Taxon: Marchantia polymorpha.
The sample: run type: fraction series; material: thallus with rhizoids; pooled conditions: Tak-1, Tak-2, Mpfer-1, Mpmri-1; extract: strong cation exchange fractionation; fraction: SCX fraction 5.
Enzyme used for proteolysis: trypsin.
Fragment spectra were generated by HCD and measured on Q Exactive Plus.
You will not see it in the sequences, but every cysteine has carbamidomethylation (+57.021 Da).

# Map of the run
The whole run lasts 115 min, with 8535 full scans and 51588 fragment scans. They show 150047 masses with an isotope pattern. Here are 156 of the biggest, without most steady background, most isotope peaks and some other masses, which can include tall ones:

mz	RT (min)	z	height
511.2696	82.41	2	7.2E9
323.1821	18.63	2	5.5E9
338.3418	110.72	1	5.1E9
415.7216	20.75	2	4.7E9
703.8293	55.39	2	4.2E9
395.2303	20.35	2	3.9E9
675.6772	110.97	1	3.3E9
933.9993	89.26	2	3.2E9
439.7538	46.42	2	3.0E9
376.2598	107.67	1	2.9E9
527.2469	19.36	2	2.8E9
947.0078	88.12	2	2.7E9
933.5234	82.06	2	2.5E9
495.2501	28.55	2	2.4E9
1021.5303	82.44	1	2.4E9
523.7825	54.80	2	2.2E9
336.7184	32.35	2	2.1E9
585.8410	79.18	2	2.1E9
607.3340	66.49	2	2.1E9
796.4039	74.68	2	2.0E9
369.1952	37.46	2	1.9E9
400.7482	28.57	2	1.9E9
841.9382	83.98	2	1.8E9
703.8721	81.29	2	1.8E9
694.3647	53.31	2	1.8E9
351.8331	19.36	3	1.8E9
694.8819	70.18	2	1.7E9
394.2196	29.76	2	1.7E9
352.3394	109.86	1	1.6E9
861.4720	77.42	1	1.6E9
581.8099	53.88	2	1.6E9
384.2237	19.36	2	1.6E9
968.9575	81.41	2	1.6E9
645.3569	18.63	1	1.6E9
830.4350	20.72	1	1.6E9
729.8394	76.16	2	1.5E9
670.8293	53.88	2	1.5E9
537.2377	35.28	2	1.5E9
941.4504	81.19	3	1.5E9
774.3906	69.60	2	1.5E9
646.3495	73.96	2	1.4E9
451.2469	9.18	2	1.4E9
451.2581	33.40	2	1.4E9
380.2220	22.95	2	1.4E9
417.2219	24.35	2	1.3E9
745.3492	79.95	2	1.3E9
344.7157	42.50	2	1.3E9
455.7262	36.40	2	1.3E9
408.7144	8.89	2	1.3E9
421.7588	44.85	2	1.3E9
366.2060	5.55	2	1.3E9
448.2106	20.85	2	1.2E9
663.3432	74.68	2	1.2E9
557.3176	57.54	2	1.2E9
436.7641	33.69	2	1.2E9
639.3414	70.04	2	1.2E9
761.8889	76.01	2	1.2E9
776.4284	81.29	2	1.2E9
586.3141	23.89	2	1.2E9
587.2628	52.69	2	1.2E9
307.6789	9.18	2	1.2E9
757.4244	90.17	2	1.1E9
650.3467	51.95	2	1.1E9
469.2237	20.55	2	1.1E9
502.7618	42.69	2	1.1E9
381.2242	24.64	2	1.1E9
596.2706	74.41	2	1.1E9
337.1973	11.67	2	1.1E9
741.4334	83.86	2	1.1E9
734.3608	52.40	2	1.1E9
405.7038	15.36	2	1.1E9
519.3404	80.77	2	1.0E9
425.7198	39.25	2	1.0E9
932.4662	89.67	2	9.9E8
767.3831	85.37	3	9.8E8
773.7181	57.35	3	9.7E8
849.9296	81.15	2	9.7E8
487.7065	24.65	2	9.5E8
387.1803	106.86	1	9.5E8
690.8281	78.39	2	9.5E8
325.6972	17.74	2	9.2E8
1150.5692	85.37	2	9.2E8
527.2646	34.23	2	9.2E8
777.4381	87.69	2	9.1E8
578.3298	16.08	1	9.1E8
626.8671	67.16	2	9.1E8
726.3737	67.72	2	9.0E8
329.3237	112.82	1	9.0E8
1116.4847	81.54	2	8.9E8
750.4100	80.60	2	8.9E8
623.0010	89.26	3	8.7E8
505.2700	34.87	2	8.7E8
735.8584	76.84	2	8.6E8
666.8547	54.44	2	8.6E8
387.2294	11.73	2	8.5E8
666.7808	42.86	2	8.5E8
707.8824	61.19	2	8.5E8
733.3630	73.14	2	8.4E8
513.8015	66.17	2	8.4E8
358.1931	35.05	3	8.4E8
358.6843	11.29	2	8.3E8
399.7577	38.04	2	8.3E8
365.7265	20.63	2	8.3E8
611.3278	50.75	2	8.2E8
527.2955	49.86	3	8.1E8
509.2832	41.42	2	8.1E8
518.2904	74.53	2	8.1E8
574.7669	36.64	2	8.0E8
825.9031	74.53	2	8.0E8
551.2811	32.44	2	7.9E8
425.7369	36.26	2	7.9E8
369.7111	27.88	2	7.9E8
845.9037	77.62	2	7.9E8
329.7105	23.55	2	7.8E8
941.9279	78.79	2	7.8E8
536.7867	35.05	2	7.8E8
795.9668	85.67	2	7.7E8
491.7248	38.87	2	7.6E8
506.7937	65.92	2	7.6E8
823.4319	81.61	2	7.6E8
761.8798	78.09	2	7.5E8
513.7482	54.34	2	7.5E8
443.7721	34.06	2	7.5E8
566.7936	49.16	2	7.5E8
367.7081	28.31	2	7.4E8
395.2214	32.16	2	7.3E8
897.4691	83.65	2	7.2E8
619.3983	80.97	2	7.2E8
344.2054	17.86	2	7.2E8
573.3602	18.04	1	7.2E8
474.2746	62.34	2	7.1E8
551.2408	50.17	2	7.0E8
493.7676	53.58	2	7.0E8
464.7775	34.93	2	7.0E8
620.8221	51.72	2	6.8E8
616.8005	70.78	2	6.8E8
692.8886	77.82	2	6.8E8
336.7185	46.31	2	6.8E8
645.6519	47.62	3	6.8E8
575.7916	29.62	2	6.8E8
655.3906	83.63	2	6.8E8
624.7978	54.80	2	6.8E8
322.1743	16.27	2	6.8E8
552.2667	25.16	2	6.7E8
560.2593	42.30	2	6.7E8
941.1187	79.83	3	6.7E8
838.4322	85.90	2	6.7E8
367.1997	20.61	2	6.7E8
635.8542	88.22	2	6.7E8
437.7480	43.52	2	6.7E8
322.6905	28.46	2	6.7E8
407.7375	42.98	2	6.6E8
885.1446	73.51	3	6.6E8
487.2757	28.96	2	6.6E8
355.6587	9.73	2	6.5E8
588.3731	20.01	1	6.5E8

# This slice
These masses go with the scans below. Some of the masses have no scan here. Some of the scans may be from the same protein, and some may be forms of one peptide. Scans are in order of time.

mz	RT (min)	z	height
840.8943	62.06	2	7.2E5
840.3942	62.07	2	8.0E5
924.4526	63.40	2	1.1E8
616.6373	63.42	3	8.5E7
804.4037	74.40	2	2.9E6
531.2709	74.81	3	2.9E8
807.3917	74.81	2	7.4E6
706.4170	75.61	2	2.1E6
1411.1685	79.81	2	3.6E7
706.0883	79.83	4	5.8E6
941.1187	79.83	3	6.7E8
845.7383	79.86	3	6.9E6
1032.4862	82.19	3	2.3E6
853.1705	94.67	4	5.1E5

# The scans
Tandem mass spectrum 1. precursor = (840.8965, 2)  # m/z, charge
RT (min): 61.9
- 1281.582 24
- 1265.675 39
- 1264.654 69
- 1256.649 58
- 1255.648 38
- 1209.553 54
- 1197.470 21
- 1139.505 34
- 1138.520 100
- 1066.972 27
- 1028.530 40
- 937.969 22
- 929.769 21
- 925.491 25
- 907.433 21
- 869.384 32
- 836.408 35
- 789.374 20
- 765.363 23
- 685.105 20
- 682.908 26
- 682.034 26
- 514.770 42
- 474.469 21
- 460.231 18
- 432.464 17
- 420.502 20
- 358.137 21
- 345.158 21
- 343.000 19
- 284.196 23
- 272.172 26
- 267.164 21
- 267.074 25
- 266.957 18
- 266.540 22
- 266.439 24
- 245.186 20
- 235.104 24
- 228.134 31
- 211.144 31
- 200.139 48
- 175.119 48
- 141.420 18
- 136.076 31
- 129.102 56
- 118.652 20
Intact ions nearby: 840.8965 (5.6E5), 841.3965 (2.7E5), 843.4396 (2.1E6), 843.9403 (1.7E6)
Fragment assignments: y1 +R = 175.119, y2 +P = 272.172, y4 +GM = 460.231, y7 +AAY = 765.363, y8 +A = 836.408, y9 +A = 907.433, y12 +GSS = 1138.520, y13 +A = 1209.553, internal IGG = 228.134, immonium Y = 136.076
Possible identities:
1) GDIGGAAGSSAAAAYGMPR via the M+1 peak 0.90
From: RST domain-containing protein (MARPO_0015s0206, A0A2R6XH39)

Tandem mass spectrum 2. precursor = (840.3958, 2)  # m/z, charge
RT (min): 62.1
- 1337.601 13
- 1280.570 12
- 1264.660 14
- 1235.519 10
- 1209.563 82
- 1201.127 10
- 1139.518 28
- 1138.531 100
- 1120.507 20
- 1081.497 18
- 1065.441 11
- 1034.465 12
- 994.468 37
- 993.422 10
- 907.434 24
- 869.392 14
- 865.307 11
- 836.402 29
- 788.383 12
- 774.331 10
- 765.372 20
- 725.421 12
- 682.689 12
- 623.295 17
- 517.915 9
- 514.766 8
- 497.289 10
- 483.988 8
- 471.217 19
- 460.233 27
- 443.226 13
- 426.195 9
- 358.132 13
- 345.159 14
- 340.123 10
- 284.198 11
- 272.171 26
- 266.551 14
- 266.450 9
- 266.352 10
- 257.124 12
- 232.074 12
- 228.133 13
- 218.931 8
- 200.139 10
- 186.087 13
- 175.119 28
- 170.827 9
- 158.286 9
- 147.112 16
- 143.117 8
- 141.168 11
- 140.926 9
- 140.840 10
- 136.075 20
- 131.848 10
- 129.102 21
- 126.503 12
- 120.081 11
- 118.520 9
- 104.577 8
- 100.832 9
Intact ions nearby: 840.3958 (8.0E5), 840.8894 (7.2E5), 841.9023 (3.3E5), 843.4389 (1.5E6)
Fragment assignments: y1 +R = 175.119, y2 +P = 272.171, y4 +GM = 460.233, y5 +Y = 623.295, y7 +AA = 765.372, y8 +A = 836.402, y9 +A = 907.434, y10 +S = 994.468, y11 +S = 1081.497, y12 +G = 1138.531, y13 +A = 1209.563, y15 +GA = 1337.601, b6 = 471.217, y12-H2O = 1120.507, a6 = 443.226, internal GGA = 186.087, internal IGG = 228.133, internal GGAA = 257.124, immonium Y = 136.075
Possible identities:
1) GDIGGAAGSSAAAAYGMPR 0.99
From: RST domain-containing protein (MARPO_0015s0206, A0A2R6XH39)

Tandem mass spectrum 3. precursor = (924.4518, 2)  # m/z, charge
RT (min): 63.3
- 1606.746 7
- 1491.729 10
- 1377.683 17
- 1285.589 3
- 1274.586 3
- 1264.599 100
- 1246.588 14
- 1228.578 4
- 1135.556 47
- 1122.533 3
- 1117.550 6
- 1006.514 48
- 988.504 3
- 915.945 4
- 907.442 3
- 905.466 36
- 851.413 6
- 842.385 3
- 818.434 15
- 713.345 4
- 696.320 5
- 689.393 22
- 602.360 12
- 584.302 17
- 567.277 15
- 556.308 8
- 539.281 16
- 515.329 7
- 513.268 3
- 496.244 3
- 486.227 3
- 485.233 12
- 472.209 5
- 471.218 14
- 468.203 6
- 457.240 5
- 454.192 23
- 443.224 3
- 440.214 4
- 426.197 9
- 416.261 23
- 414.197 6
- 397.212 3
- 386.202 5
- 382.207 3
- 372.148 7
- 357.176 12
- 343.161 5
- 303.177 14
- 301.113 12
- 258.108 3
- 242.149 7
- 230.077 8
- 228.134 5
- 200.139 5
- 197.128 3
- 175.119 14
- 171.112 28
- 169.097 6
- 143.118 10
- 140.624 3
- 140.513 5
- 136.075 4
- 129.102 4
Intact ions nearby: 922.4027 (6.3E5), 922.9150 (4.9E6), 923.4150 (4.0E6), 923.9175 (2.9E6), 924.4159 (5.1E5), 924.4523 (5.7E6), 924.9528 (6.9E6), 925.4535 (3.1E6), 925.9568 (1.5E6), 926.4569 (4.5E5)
Fragment assignments: y1 +R = 175.119, y2 +Q = 303.177, y3 +L = 416.261, y4 +V = 515.329, y5 +S = 602.360, y6 +S = 689.393, y7 +E = 818.434, y8 +S = 905.466, y9 +T = 1006.514, y10 +E = 1135.556, y11 +E = 1264.599, y12 +I = 1377.683, y13 +N = 1491.729, y14 +D = 1606.746, b2 +VA = 171.112, b3 +A = 242.149, b4 +D = 357.176, b5 +N = 471.218, b6 +I = 584.302, b7 +E = 713.345, b8 +E = 842.385, y9-H2O = 988.504, y10-H2O = 1117.550, y11-H2O = 1246.588, b5-NH3 = 454.192, b6-NH3 = 567.277, b7-NH3 = 696.320, a2 = 143.118, a5 = 443.224, a6 = 556.308, precursor-NH3++ = 915.945, internal NI-CO = 200.139, internal NI = 228.134, internal DN = 230.077, internal AAD = 258.108, internal ADN = 301.113, internal DNI = 343.161, internal AADN = 372.148, internal ADNI = 414.197
Possible identities:
1) VAADNIEETSESSVLQR 0.99
From: carbonic anhydrase (AXG93_1865s1160, A0A176WG83)

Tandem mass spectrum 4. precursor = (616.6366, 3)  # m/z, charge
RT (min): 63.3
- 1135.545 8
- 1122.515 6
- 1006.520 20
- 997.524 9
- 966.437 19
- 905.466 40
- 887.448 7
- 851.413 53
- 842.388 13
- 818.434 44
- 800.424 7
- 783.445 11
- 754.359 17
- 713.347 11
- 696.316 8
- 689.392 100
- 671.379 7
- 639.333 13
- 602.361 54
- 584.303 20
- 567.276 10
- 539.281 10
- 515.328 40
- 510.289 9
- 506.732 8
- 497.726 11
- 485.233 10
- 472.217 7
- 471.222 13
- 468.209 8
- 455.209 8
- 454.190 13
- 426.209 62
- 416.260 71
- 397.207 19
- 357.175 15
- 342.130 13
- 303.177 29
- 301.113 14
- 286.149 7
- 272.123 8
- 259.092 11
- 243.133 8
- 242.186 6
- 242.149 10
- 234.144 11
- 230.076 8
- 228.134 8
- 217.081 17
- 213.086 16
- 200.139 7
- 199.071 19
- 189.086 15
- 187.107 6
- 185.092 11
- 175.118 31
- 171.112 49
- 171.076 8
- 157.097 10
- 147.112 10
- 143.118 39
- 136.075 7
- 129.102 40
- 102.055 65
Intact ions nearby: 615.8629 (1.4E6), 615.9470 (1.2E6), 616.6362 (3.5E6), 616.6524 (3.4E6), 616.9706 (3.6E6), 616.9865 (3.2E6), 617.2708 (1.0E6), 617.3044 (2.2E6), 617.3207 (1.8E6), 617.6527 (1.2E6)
Same neutral mass as scan 3, in a different charge state and at about the same time. Shared peaks include scan 3's y2, y3, y4, y5, y6, y7, y8 and y9.
Fragment assignments: y1 +R = 175.118, y2 +Q = 303.177, y3 +L = 416.260, y4 +V = 515.328, y5 +S = 602.361, y6 +S = 689.392, y7 +E = 818.434, y8 +S = 905.466, y9 +T = 1006.520, b2 +VA = 171.112, b3 +A = 242.149, b4 +D = 357.175, b5 +N = 471.222, b6 +I = 584.303, b7 +E = 713.347, b8 +E = 842.388, y2-NH3 = 286.149, y6-H2O = 671.379, y7-H2O = 800.424, y8-H2O = 887.448, b5-NH3 = 454.190, b6-NH3 = 567.276, b7-NH3 = 696.316, a2 = 143.118, internal TS-H2O = 171.076, internal SV = 187.107, internal TS = 189.086, internal SE-H2O = 199.071, internal NI-CO = 200.139, internal SE = 217.081, internal NI = 228.134, internal DN = 230.076, internal IE = 243.133, internal EE = 259.092, internal ADN = 301.113, immonium E = 102.055
Possible identities:
1) VAADNIEETSESSVLQR 0.99
From: carbonic anhydrase (AXG93_1865s1160, A0A176WG83)
Further peaks fit a co-eluting peptide: LKQNLEGVDPDEIYSK (3+, m/z 616.65): y1 = 147.112, y2 = 234.144, b2 = 242.186, y3 = 397.207, y4 = 510.289, y5 = 639.333, y6 = 754.359, y7 = 851.413, y8 = 966.437, b9 = 997.524

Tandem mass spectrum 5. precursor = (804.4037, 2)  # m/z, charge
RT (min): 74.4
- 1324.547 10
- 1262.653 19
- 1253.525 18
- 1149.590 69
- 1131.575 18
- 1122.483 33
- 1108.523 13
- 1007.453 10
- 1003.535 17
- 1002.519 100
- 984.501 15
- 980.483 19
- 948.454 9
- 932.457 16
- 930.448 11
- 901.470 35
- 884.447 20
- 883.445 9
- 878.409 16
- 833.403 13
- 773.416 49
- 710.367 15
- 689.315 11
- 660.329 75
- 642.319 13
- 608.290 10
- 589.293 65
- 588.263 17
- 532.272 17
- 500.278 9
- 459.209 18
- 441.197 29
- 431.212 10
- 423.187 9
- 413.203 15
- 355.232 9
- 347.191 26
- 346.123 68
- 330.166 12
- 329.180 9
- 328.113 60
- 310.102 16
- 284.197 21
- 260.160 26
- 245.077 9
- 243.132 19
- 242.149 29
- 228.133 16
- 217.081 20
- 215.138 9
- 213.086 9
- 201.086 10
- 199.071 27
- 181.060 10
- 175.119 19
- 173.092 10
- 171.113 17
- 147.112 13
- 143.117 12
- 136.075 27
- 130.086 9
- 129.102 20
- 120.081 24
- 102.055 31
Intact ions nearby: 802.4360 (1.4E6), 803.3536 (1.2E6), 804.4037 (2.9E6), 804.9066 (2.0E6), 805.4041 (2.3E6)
Fragment assignments: y1 +K = 147.112, y2 +P[Oxidation] = 260.160, y3 +S = 347.191, y5 +GQ = 532.272, y6 +G = 589.293, y7 +A = 660.329, y8 +L = 773.416, y9 +Q = 901.470, y10 +T = 1002.519, y11 +F = 1149.590, b2 +ES = 217.081, b3 +E = 346.123, b4 +L = 459.209, y1-H2O = 129.102, y1-NH3 = 130.086, y2-H2O = 242.149, y2-NH3 = 243.132, y3-H2O = 329.180, y3-NH3 = 330.166, y7-H2O = 642.319, y9-NH3 = 884.447, y10-H2O = 984.501, y11-H2O = 1131.575, b2-H2O = 199.071, b3-H2O = 328.113, b4-H2O = 441.197, b5-H2O = 588.263, b6-H2O = 689.315, b8-H2O = 930.448, a1 = 102.055, a4 = 431.212, internal SP[Oxidation]-CO = 173.092, internal SP[Oxidation] = 201.086, immonium F = 120.081
Possible identities:
1) ESELFTQLAGGQSP[Oxidation]K 0.90
From: carbonic anhydrase (AXG93_1865s1160, A0A176WG83)

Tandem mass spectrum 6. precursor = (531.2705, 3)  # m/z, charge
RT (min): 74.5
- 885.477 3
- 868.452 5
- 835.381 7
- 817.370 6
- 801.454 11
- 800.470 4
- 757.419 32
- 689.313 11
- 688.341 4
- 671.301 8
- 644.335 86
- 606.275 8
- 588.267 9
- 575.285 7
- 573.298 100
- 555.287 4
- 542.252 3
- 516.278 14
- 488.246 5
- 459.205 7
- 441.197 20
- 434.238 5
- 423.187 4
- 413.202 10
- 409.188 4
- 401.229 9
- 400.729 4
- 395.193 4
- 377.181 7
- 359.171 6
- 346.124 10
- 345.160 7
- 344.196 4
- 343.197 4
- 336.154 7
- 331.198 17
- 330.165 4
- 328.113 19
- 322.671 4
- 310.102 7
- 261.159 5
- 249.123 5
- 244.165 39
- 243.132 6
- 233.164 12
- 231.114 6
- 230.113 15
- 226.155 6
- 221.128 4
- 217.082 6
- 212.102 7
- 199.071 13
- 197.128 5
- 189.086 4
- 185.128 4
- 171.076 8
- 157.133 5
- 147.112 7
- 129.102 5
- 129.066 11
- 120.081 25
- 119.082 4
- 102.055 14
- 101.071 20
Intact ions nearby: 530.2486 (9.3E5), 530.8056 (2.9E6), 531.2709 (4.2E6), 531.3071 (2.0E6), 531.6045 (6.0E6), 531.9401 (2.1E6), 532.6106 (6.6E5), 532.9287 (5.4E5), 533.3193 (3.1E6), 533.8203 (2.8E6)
Relative to scan 5, the neutral mass is about 16.00 Da lighter. Shared peaks include scan 5's b2, b3, b4 and y1. Moved by the same mass: scan 5's y3 to 331.198, y5 to 516.278, y6 to 573.298, y7 to 644.335, y8 to 757.419.
Fragment assignments: y1 +K = 147.112, y2 +P = 244.165, y3 +S = 331.198, y5 +GQ = 516.278, y6 +G = 573.298, y7 +A = 644.335, y7++ = 322.671, y8 +L = 757.419, y9 +Q = 885.477, b2 +ES = 217.082, b3 +E = 346.124, b4 +L = 459.205, b5 +F = 606.275, b7 +TQ = 835.381, y1-H2O = 129.102, y2-H2O = 226.155, y4-H2O++ = 221.128, y6-H2O = 555.287, y9-NH3 = 868.452, y9-H2O++ = 434.238, b2-H2O = 199.071, b3-H2O = 328.113, b4-H2O = 441.197, b5-H2O = 588.267, b6-H2O = 689.313, b7-H2O = 817.370, a1 = 102.055, a2 = 189.086, internal AG = 129.066, internal LA-CO = 157.133, internal LA = 185.128, internal TQ-H2O = 212.102, internal TQ = 230.113, internal FT-H2O = 231.114, internal LF-CO = 233.164, internal EL = 243.132, internal FT = 249.123, internal LF = 261.159, internal SEL = 330.165, internal TQL = 343.197, internal FTQ-H2O = 359.171, internal FTQ = 377.181, immonium Q = 101.071, immonium F = 120.081
Possible identities:
1) ESELFTQLAGGQSPK 0.99
From: carbonic anhydrase (AXG93_1865s1160, A0A176WG83)

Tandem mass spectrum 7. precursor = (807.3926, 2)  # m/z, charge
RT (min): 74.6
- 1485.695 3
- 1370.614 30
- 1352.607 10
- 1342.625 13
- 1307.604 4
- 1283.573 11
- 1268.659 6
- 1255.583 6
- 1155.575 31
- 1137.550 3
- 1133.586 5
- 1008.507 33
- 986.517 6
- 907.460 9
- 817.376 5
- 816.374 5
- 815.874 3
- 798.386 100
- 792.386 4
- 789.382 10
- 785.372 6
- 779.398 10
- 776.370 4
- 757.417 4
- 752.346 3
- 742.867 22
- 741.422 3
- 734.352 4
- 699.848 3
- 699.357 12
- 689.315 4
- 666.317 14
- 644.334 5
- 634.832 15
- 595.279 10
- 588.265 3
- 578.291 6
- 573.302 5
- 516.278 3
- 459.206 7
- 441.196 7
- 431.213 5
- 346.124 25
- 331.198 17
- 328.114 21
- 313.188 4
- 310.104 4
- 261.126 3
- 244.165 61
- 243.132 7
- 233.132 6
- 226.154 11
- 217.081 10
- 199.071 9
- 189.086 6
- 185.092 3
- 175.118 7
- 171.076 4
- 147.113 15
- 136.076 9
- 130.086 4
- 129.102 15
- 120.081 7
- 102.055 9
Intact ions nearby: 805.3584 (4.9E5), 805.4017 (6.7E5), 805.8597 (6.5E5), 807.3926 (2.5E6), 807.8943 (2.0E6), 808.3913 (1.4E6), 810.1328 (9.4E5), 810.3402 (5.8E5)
Fragment assignments: -
Possible identities: none found

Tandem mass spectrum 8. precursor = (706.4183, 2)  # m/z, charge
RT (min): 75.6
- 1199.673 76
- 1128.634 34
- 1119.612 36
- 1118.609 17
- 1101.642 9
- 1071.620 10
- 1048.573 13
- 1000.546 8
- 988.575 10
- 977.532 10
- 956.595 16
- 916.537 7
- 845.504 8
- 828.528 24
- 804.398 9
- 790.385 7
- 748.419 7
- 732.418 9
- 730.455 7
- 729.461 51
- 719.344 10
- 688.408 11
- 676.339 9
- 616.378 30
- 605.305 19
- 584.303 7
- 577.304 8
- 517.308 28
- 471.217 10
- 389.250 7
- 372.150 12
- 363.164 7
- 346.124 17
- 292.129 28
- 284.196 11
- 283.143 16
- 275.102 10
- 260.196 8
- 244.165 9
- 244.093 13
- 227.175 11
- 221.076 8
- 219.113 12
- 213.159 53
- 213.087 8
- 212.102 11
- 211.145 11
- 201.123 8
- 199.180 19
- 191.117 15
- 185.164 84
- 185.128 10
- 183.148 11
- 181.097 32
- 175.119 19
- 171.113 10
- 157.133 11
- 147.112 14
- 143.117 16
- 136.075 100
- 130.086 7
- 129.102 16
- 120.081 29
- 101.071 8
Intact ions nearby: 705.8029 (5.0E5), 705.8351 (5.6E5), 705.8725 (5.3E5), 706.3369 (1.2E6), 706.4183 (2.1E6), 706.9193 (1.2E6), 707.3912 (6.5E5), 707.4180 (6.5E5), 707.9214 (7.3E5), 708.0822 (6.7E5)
Fragment assignments: y1 +R = 175.119, y3 +TI = 389.250, y4 +Q = 517.308, y5 +V = 616.378, y6 +L = 729.461, y7 +V = 828.528, y8 +Q = 956.595, y9 +D = 1071.620, y10 +G = 1128.634, y11 +A = 1199.673, b2 +VI = 213.159, b3 +A = 284.196, b6 +GDQ = 584.303, a2 = 185.164, internal AGD = 244.093, internal AGDQ = 372.150, immonium Q = 101.071
Possible identities:
1) VIAGDQVLVQTIR 0.99
From: RST domain-containing protein (MARPO_0015s0206, A0A2R6XH39)

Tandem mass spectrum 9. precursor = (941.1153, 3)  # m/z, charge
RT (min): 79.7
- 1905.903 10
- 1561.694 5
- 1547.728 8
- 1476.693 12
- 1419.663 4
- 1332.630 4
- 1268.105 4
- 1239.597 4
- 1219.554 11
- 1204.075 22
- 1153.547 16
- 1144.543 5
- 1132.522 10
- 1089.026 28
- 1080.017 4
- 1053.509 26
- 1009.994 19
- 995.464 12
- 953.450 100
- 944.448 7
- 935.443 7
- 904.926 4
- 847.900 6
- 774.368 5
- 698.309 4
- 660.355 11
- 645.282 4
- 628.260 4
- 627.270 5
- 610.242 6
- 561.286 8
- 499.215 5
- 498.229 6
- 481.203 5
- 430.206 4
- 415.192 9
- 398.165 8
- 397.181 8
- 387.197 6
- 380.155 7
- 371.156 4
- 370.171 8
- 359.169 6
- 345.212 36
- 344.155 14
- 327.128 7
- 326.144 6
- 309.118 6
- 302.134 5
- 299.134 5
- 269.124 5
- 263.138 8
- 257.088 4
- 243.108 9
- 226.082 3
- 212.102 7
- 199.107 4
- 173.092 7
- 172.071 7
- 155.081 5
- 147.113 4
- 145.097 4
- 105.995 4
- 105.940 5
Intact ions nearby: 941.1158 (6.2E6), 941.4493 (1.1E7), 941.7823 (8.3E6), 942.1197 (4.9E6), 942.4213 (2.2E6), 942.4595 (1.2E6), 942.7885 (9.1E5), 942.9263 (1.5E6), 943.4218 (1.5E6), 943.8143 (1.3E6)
Fragment assignments: y1 +K = 147.113, y3 +PT = 345.212, y5 +SE = 561.286, y6 +V = 660.355, y9 +GYD = 995.464, y10 +H = 1132.522, y11 +S = 1219.554, y12 +L = 1332.630, y13 +S = 1419.663, y14 +G = 1476.693, y15 +A = 1547.728, y15++ = 774.368, y16++ +F = 847.900, y17++ +N = 904.926, y18 +P = 1905.903, y18++ = 953.450, y19++ +L = 1009.994, y20++ +S = 1053.509, y21++ +A = 1089.026, y22++ +E = 1153.547, y23++ +T = 1204.075, y24++ +A = 1239.597, y25++ +G = 1268.105, b2 +AT = 173.092, b4 +NG = 344.155, b5 +A = 415.192, b7 +TE = 645.282, y18-H2O++ = 944.448, y21-H2O++ = 1080.017, y22-H2O++ = 1144.543, b2-H2O = 155.081, b3-H2O = 269.124, b4-H2O = 326.144, b4-NH3 = 327.128, b5-H2O = 397.181, b5-NH3 = 398.165, b6-NH3 = 499.215, b7-H2O = 627.270, b7-NH3 = 628.260, b8-H2O = 698.309, a2 = 145.097, a5 = 387.197, precursor-NH3+++ = 935.443, internal NG = 172.071, internal PT = 199.107, internal PN = 212.102, internal NGA = 243.108, internal ATE = 302.134, internal PNF = 359.169, internal PNFA = 430.206
Possible identities:
1) ATNGATEASLPNFAGSLSHGYDVSEPTK 0.99
From: carbonic anhydrase (AXG93_1865s1160, A0A176WG83)

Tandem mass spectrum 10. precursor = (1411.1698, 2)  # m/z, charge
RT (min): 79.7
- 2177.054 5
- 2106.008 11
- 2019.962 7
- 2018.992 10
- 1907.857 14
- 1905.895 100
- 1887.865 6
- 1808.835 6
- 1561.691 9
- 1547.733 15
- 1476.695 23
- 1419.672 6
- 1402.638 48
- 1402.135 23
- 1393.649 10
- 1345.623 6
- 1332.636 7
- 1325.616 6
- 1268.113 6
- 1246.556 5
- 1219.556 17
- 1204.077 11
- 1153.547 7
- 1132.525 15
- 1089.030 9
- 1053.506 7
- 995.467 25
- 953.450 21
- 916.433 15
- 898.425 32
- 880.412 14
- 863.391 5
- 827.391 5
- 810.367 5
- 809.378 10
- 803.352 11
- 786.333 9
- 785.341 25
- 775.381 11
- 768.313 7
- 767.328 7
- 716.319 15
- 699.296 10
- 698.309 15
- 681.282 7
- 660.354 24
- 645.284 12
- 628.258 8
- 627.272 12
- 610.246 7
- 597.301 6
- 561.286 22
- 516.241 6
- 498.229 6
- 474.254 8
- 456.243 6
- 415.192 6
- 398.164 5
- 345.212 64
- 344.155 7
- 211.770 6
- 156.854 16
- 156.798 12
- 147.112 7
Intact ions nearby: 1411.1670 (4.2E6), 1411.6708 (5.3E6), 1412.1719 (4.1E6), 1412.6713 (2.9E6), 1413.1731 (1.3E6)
The same neutral mass as scan 9, at another charge and at about the same time. The peaks in common include that scan's y15, y18, y18++, y20++, y21++, y22++, y23++ and y25++.
Fragment assignments: y1 +K = 147.112, y3 +PT = 345.212, y4 +E = 474.254, y5 +S = 561.286, y6 +V = 660.354, y7 +D = 775.381, y9 +GY = 995.467, y10 +H = 1132.525, y11 +S = 1219.556, y12 +L = 1332.636, y13 +S = 1419.672, y14 +G = 1476.695, y15 +A = 1547.733, y17 +NF = 1808.835, y18 +P = 1905.895, y18++ = 953.450, y19 +L = 2018.992, y20 +S = 2106.008, y20++ = 1053.506, y21 +A = 2177.054, y21++ = 1089.030, y22++ +E = 1153.547, y23++ +T = 1204.077, y25++ +GA = 1268.113, b4 = 344.155, b5 +A = 415.192, b6 +T = 516.241, b7 +E = 645.284, b8 +A = 716.319, b9 +S = 803.352, b10 +L = 916.433, b14 = 1345.623, y4-H2O = 456.243, y18-H2O = 1887.865, b5-NH3 = 398.164, b6-H2O = 498.229, b7-H2O = 627.272, b7-NH3 = 628.258, b8-H2O = 698.309, b8-NH3 = 699.296, b9-H2O = 785.341, b9-NH3 = 786.333, b10-H2O = 898.425
Possible identities:
1) ATNGATEASLPNFAGSLSHGYDVSEPTK 0.99
From: carbonic anhydrase (AXG93_1865s1160, A0A176WG83)

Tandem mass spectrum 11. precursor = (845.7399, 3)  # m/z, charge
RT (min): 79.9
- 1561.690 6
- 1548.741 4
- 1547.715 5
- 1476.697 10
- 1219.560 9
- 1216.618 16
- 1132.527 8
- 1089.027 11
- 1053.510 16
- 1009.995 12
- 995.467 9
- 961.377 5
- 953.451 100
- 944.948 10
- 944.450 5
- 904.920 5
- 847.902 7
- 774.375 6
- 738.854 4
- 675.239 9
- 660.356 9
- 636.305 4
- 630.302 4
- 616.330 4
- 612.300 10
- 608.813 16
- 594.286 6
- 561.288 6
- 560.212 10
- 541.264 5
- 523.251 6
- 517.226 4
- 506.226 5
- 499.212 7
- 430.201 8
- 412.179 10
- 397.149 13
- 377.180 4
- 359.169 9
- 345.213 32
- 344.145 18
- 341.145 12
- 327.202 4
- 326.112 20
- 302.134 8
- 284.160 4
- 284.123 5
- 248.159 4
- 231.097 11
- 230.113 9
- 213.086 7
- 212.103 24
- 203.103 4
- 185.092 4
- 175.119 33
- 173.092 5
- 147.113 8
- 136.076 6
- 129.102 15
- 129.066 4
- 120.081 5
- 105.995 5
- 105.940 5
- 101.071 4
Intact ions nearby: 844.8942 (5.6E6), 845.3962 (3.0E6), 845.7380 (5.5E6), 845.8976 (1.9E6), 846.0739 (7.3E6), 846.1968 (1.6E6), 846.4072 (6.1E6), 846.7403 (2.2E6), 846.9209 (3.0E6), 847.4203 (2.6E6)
Compared with scan 9, the neutral mass is about 286.13 Da lighter. The two peak together, so the shorter may have broken off the longer in the ion source. The peaks in common include that scan's y14, y15++, y16++, y17++, y18++, y19++, y20++ and y21++. Shifted by that mass: scan 9's b5 to 129.066 (b2 here).
Fragment assignments: y1 +K = 147.113, y2 +T = 248.159, y3 +P = 345.213, y5 +SE = 561.288, y6 +V = 660.356, y9 +GYD = 995.467, y10 +H = 1132.527, y11 +S = 1219.560, y14 +GSL = 1476.697, y14++ = 738.854, y15++ +A = 774.375, y16++ +F = 847.902, y17++ +N = 904.920, y18++ +P = 953.451, y19++ +L = 1009.995, y20++ +S = 1053.510, y21++ +A = 1089.027, b2 +GA = 129.066, b3 +T = 230.113, b6 +EAS = 517.226, y1-H2O = 129.102, y3-H2O = 327.202, y18-H2O++ = 944.450, b3-H2O = 212.103, b4-H2O = 341.145, b5-H2O = 412.179, b6-H2O = 499.212, b7-H2O = 612.300, a2 = 101.071, internal AT = 173.092, internal TE-CO = 203.103, internal TE-H2O = 213.086, internal TE = 231.097, internal ATE-H2O = 284.123, internal ATE = 302.134, internal PNF = 359.169, immonium F = 120.081, immonium Y = 136.076, y18-H2O++ M+1 = 944.948
Possible identities:
1) GATEASLPNFAGSLSHGYDVSEPTK 0.99
From: carbonic anhydrase (AXG93_1865s1160, A0A176WG83)

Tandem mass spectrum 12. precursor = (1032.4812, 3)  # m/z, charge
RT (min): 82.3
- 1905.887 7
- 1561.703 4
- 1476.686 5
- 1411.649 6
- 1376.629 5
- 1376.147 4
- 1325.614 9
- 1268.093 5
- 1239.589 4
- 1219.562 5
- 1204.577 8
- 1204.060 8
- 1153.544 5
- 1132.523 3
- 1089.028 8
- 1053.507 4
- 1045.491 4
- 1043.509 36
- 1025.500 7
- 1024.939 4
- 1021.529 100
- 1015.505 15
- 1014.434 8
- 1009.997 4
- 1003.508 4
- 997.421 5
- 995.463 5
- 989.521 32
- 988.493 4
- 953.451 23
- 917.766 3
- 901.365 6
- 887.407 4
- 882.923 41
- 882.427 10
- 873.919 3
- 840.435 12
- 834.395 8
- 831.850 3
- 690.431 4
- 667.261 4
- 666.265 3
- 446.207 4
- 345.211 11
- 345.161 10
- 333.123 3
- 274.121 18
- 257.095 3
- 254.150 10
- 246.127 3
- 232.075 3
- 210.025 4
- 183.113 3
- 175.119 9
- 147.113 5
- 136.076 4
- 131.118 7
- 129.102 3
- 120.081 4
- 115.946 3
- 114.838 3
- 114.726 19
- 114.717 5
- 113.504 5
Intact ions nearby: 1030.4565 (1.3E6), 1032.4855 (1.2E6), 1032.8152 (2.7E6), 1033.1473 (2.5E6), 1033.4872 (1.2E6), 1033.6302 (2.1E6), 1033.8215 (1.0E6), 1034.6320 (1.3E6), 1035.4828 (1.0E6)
Relative to scan 10, this peptide measures about 274.10 Da heavier. Shared peaks include that scan's y11, y14, y18, y18++, y20++, y21++, y22++ and y23++.
Fragment assignments: y1 +K = 147.113, y3 +PT = 345.211, y9 = 995.463, y10 +H = 1132.523, y11 +S = 1219.562, y14 +GSL = 1476.686, y18 = 1905.887, y18++ = 953.451, y19++ +L = 1009.997, y20++ +S = 1053.507, y21++ +A = 1089.028, y22++ +E = 1153.544, y23++ +T = 1204.060, y24++ +A = 1239.589, y26++ +N[Deamidated]G = 1325.614, y27++ +T = 1376.147, y27+++ = 917.766, y28++ +A = 1411.649, b2 +IC = 274.121, b3 +A = 345.161, b4 +T = 446.207, b25++ = 1268.093, y1-H2O = 129.102, b9-H2O = 901.365, a2 = 246.127, internal CAT = 333.123, immonium F = 120.081, immonium Y = 136.076
Possible identities:
1) ICATN[Deamidated]GATEASLPNFAGSLSHGYDVSEPTK 0.98
From: carbonic anhydrase (AXG93_1865s1160, A0A176WG83)

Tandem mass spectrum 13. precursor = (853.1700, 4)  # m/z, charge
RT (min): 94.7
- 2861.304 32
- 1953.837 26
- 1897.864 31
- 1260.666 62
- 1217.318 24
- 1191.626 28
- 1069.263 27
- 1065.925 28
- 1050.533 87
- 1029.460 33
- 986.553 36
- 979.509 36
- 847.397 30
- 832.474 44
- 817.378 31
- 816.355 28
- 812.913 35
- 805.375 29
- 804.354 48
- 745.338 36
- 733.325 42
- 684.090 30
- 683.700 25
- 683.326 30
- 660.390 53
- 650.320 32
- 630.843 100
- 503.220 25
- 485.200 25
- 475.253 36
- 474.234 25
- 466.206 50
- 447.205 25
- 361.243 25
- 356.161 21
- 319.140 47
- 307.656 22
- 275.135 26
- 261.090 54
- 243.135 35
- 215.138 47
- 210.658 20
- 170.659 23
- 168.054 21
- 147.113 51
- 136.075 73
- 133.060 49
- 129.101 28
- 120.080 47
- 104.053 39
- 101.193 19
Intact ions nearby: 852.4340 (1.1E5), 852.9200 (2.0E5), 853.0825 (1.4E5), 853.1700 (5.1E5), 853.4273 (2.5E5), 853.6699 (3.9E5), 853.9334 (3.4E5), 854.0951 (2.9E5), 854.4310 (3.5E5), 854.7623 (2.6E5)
Fragment assignments: -
Possible identities: no confident match

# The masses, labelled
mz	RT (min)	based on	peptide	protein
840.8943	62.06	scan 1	GDIGGAAGSSAAAAYGMPR via the M+1 peak	RST domain-containing protein (A0A2R6XH39)
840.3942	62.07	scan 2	GDIGGAAGSSAAAAYGMPR	RST domain-containing protein (A0A2R6XH39)
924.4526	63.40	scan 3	VAADNIEETSESSVLQR	carbonic anhydrase (A0A176WG83)
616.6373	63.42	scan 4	VAADNIEETSESSVLQR	carbonic anhydrase (A0A176WG83)
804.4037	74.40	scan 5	ESELFTQLAGGQSP[Oxidation]K	carbonic anhydrase (A0A176WG83)
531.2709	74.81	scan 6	ESELFTQLAGGQSPK	carbonic anhydrase (A0A176WG83)
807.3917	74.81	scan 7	not assigned	-
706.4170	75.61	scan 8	VIAGDQVLVQTIR	RST domain-containing protein (A0A2R6XH39)
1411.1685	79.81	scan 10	ATNGATEASLPNFAGSLSHGYDVSEPTK	carbonic anhydrase (A0A176WG83)
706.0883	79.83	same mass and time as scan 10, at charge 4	ATNGATEASLPNFAGSLSHGYDVSEPTK	carbonic anhydrase (A0A176WG83)
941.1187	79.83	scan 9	ATNGATEASLPNFAGSLSHGYDVSEPTK	carbonic anhydrase (A0A176WG83)
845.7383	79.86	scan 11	GATEASLPNFAGSLSHGYDVSEPTK	carbonic anhydrase (A0A176WG83)
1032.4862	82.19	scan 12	ICATN[Deamidated]GATEASLPNFAGSLSHGYDVSEPTK	carbonic anhydrase (A0A176WG83)
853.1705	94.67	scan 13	not assigned	-

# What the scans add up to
- Scans 1, 2 and 8: 2 peptides of RST domain-containing protein (MARPO_0015s0206, A0A2R6XH39). These scans cover residues 20-38 and 184-196 of its 1205 residues.
- Scans 3, 4, 5, 6, 9, 10, 11 and 12: 5 peptides of carbonic anhydrase (AXG93_1865s1160, A0A176WG83). These scans cover residues 102-148 and 164-178 of its 354 residues.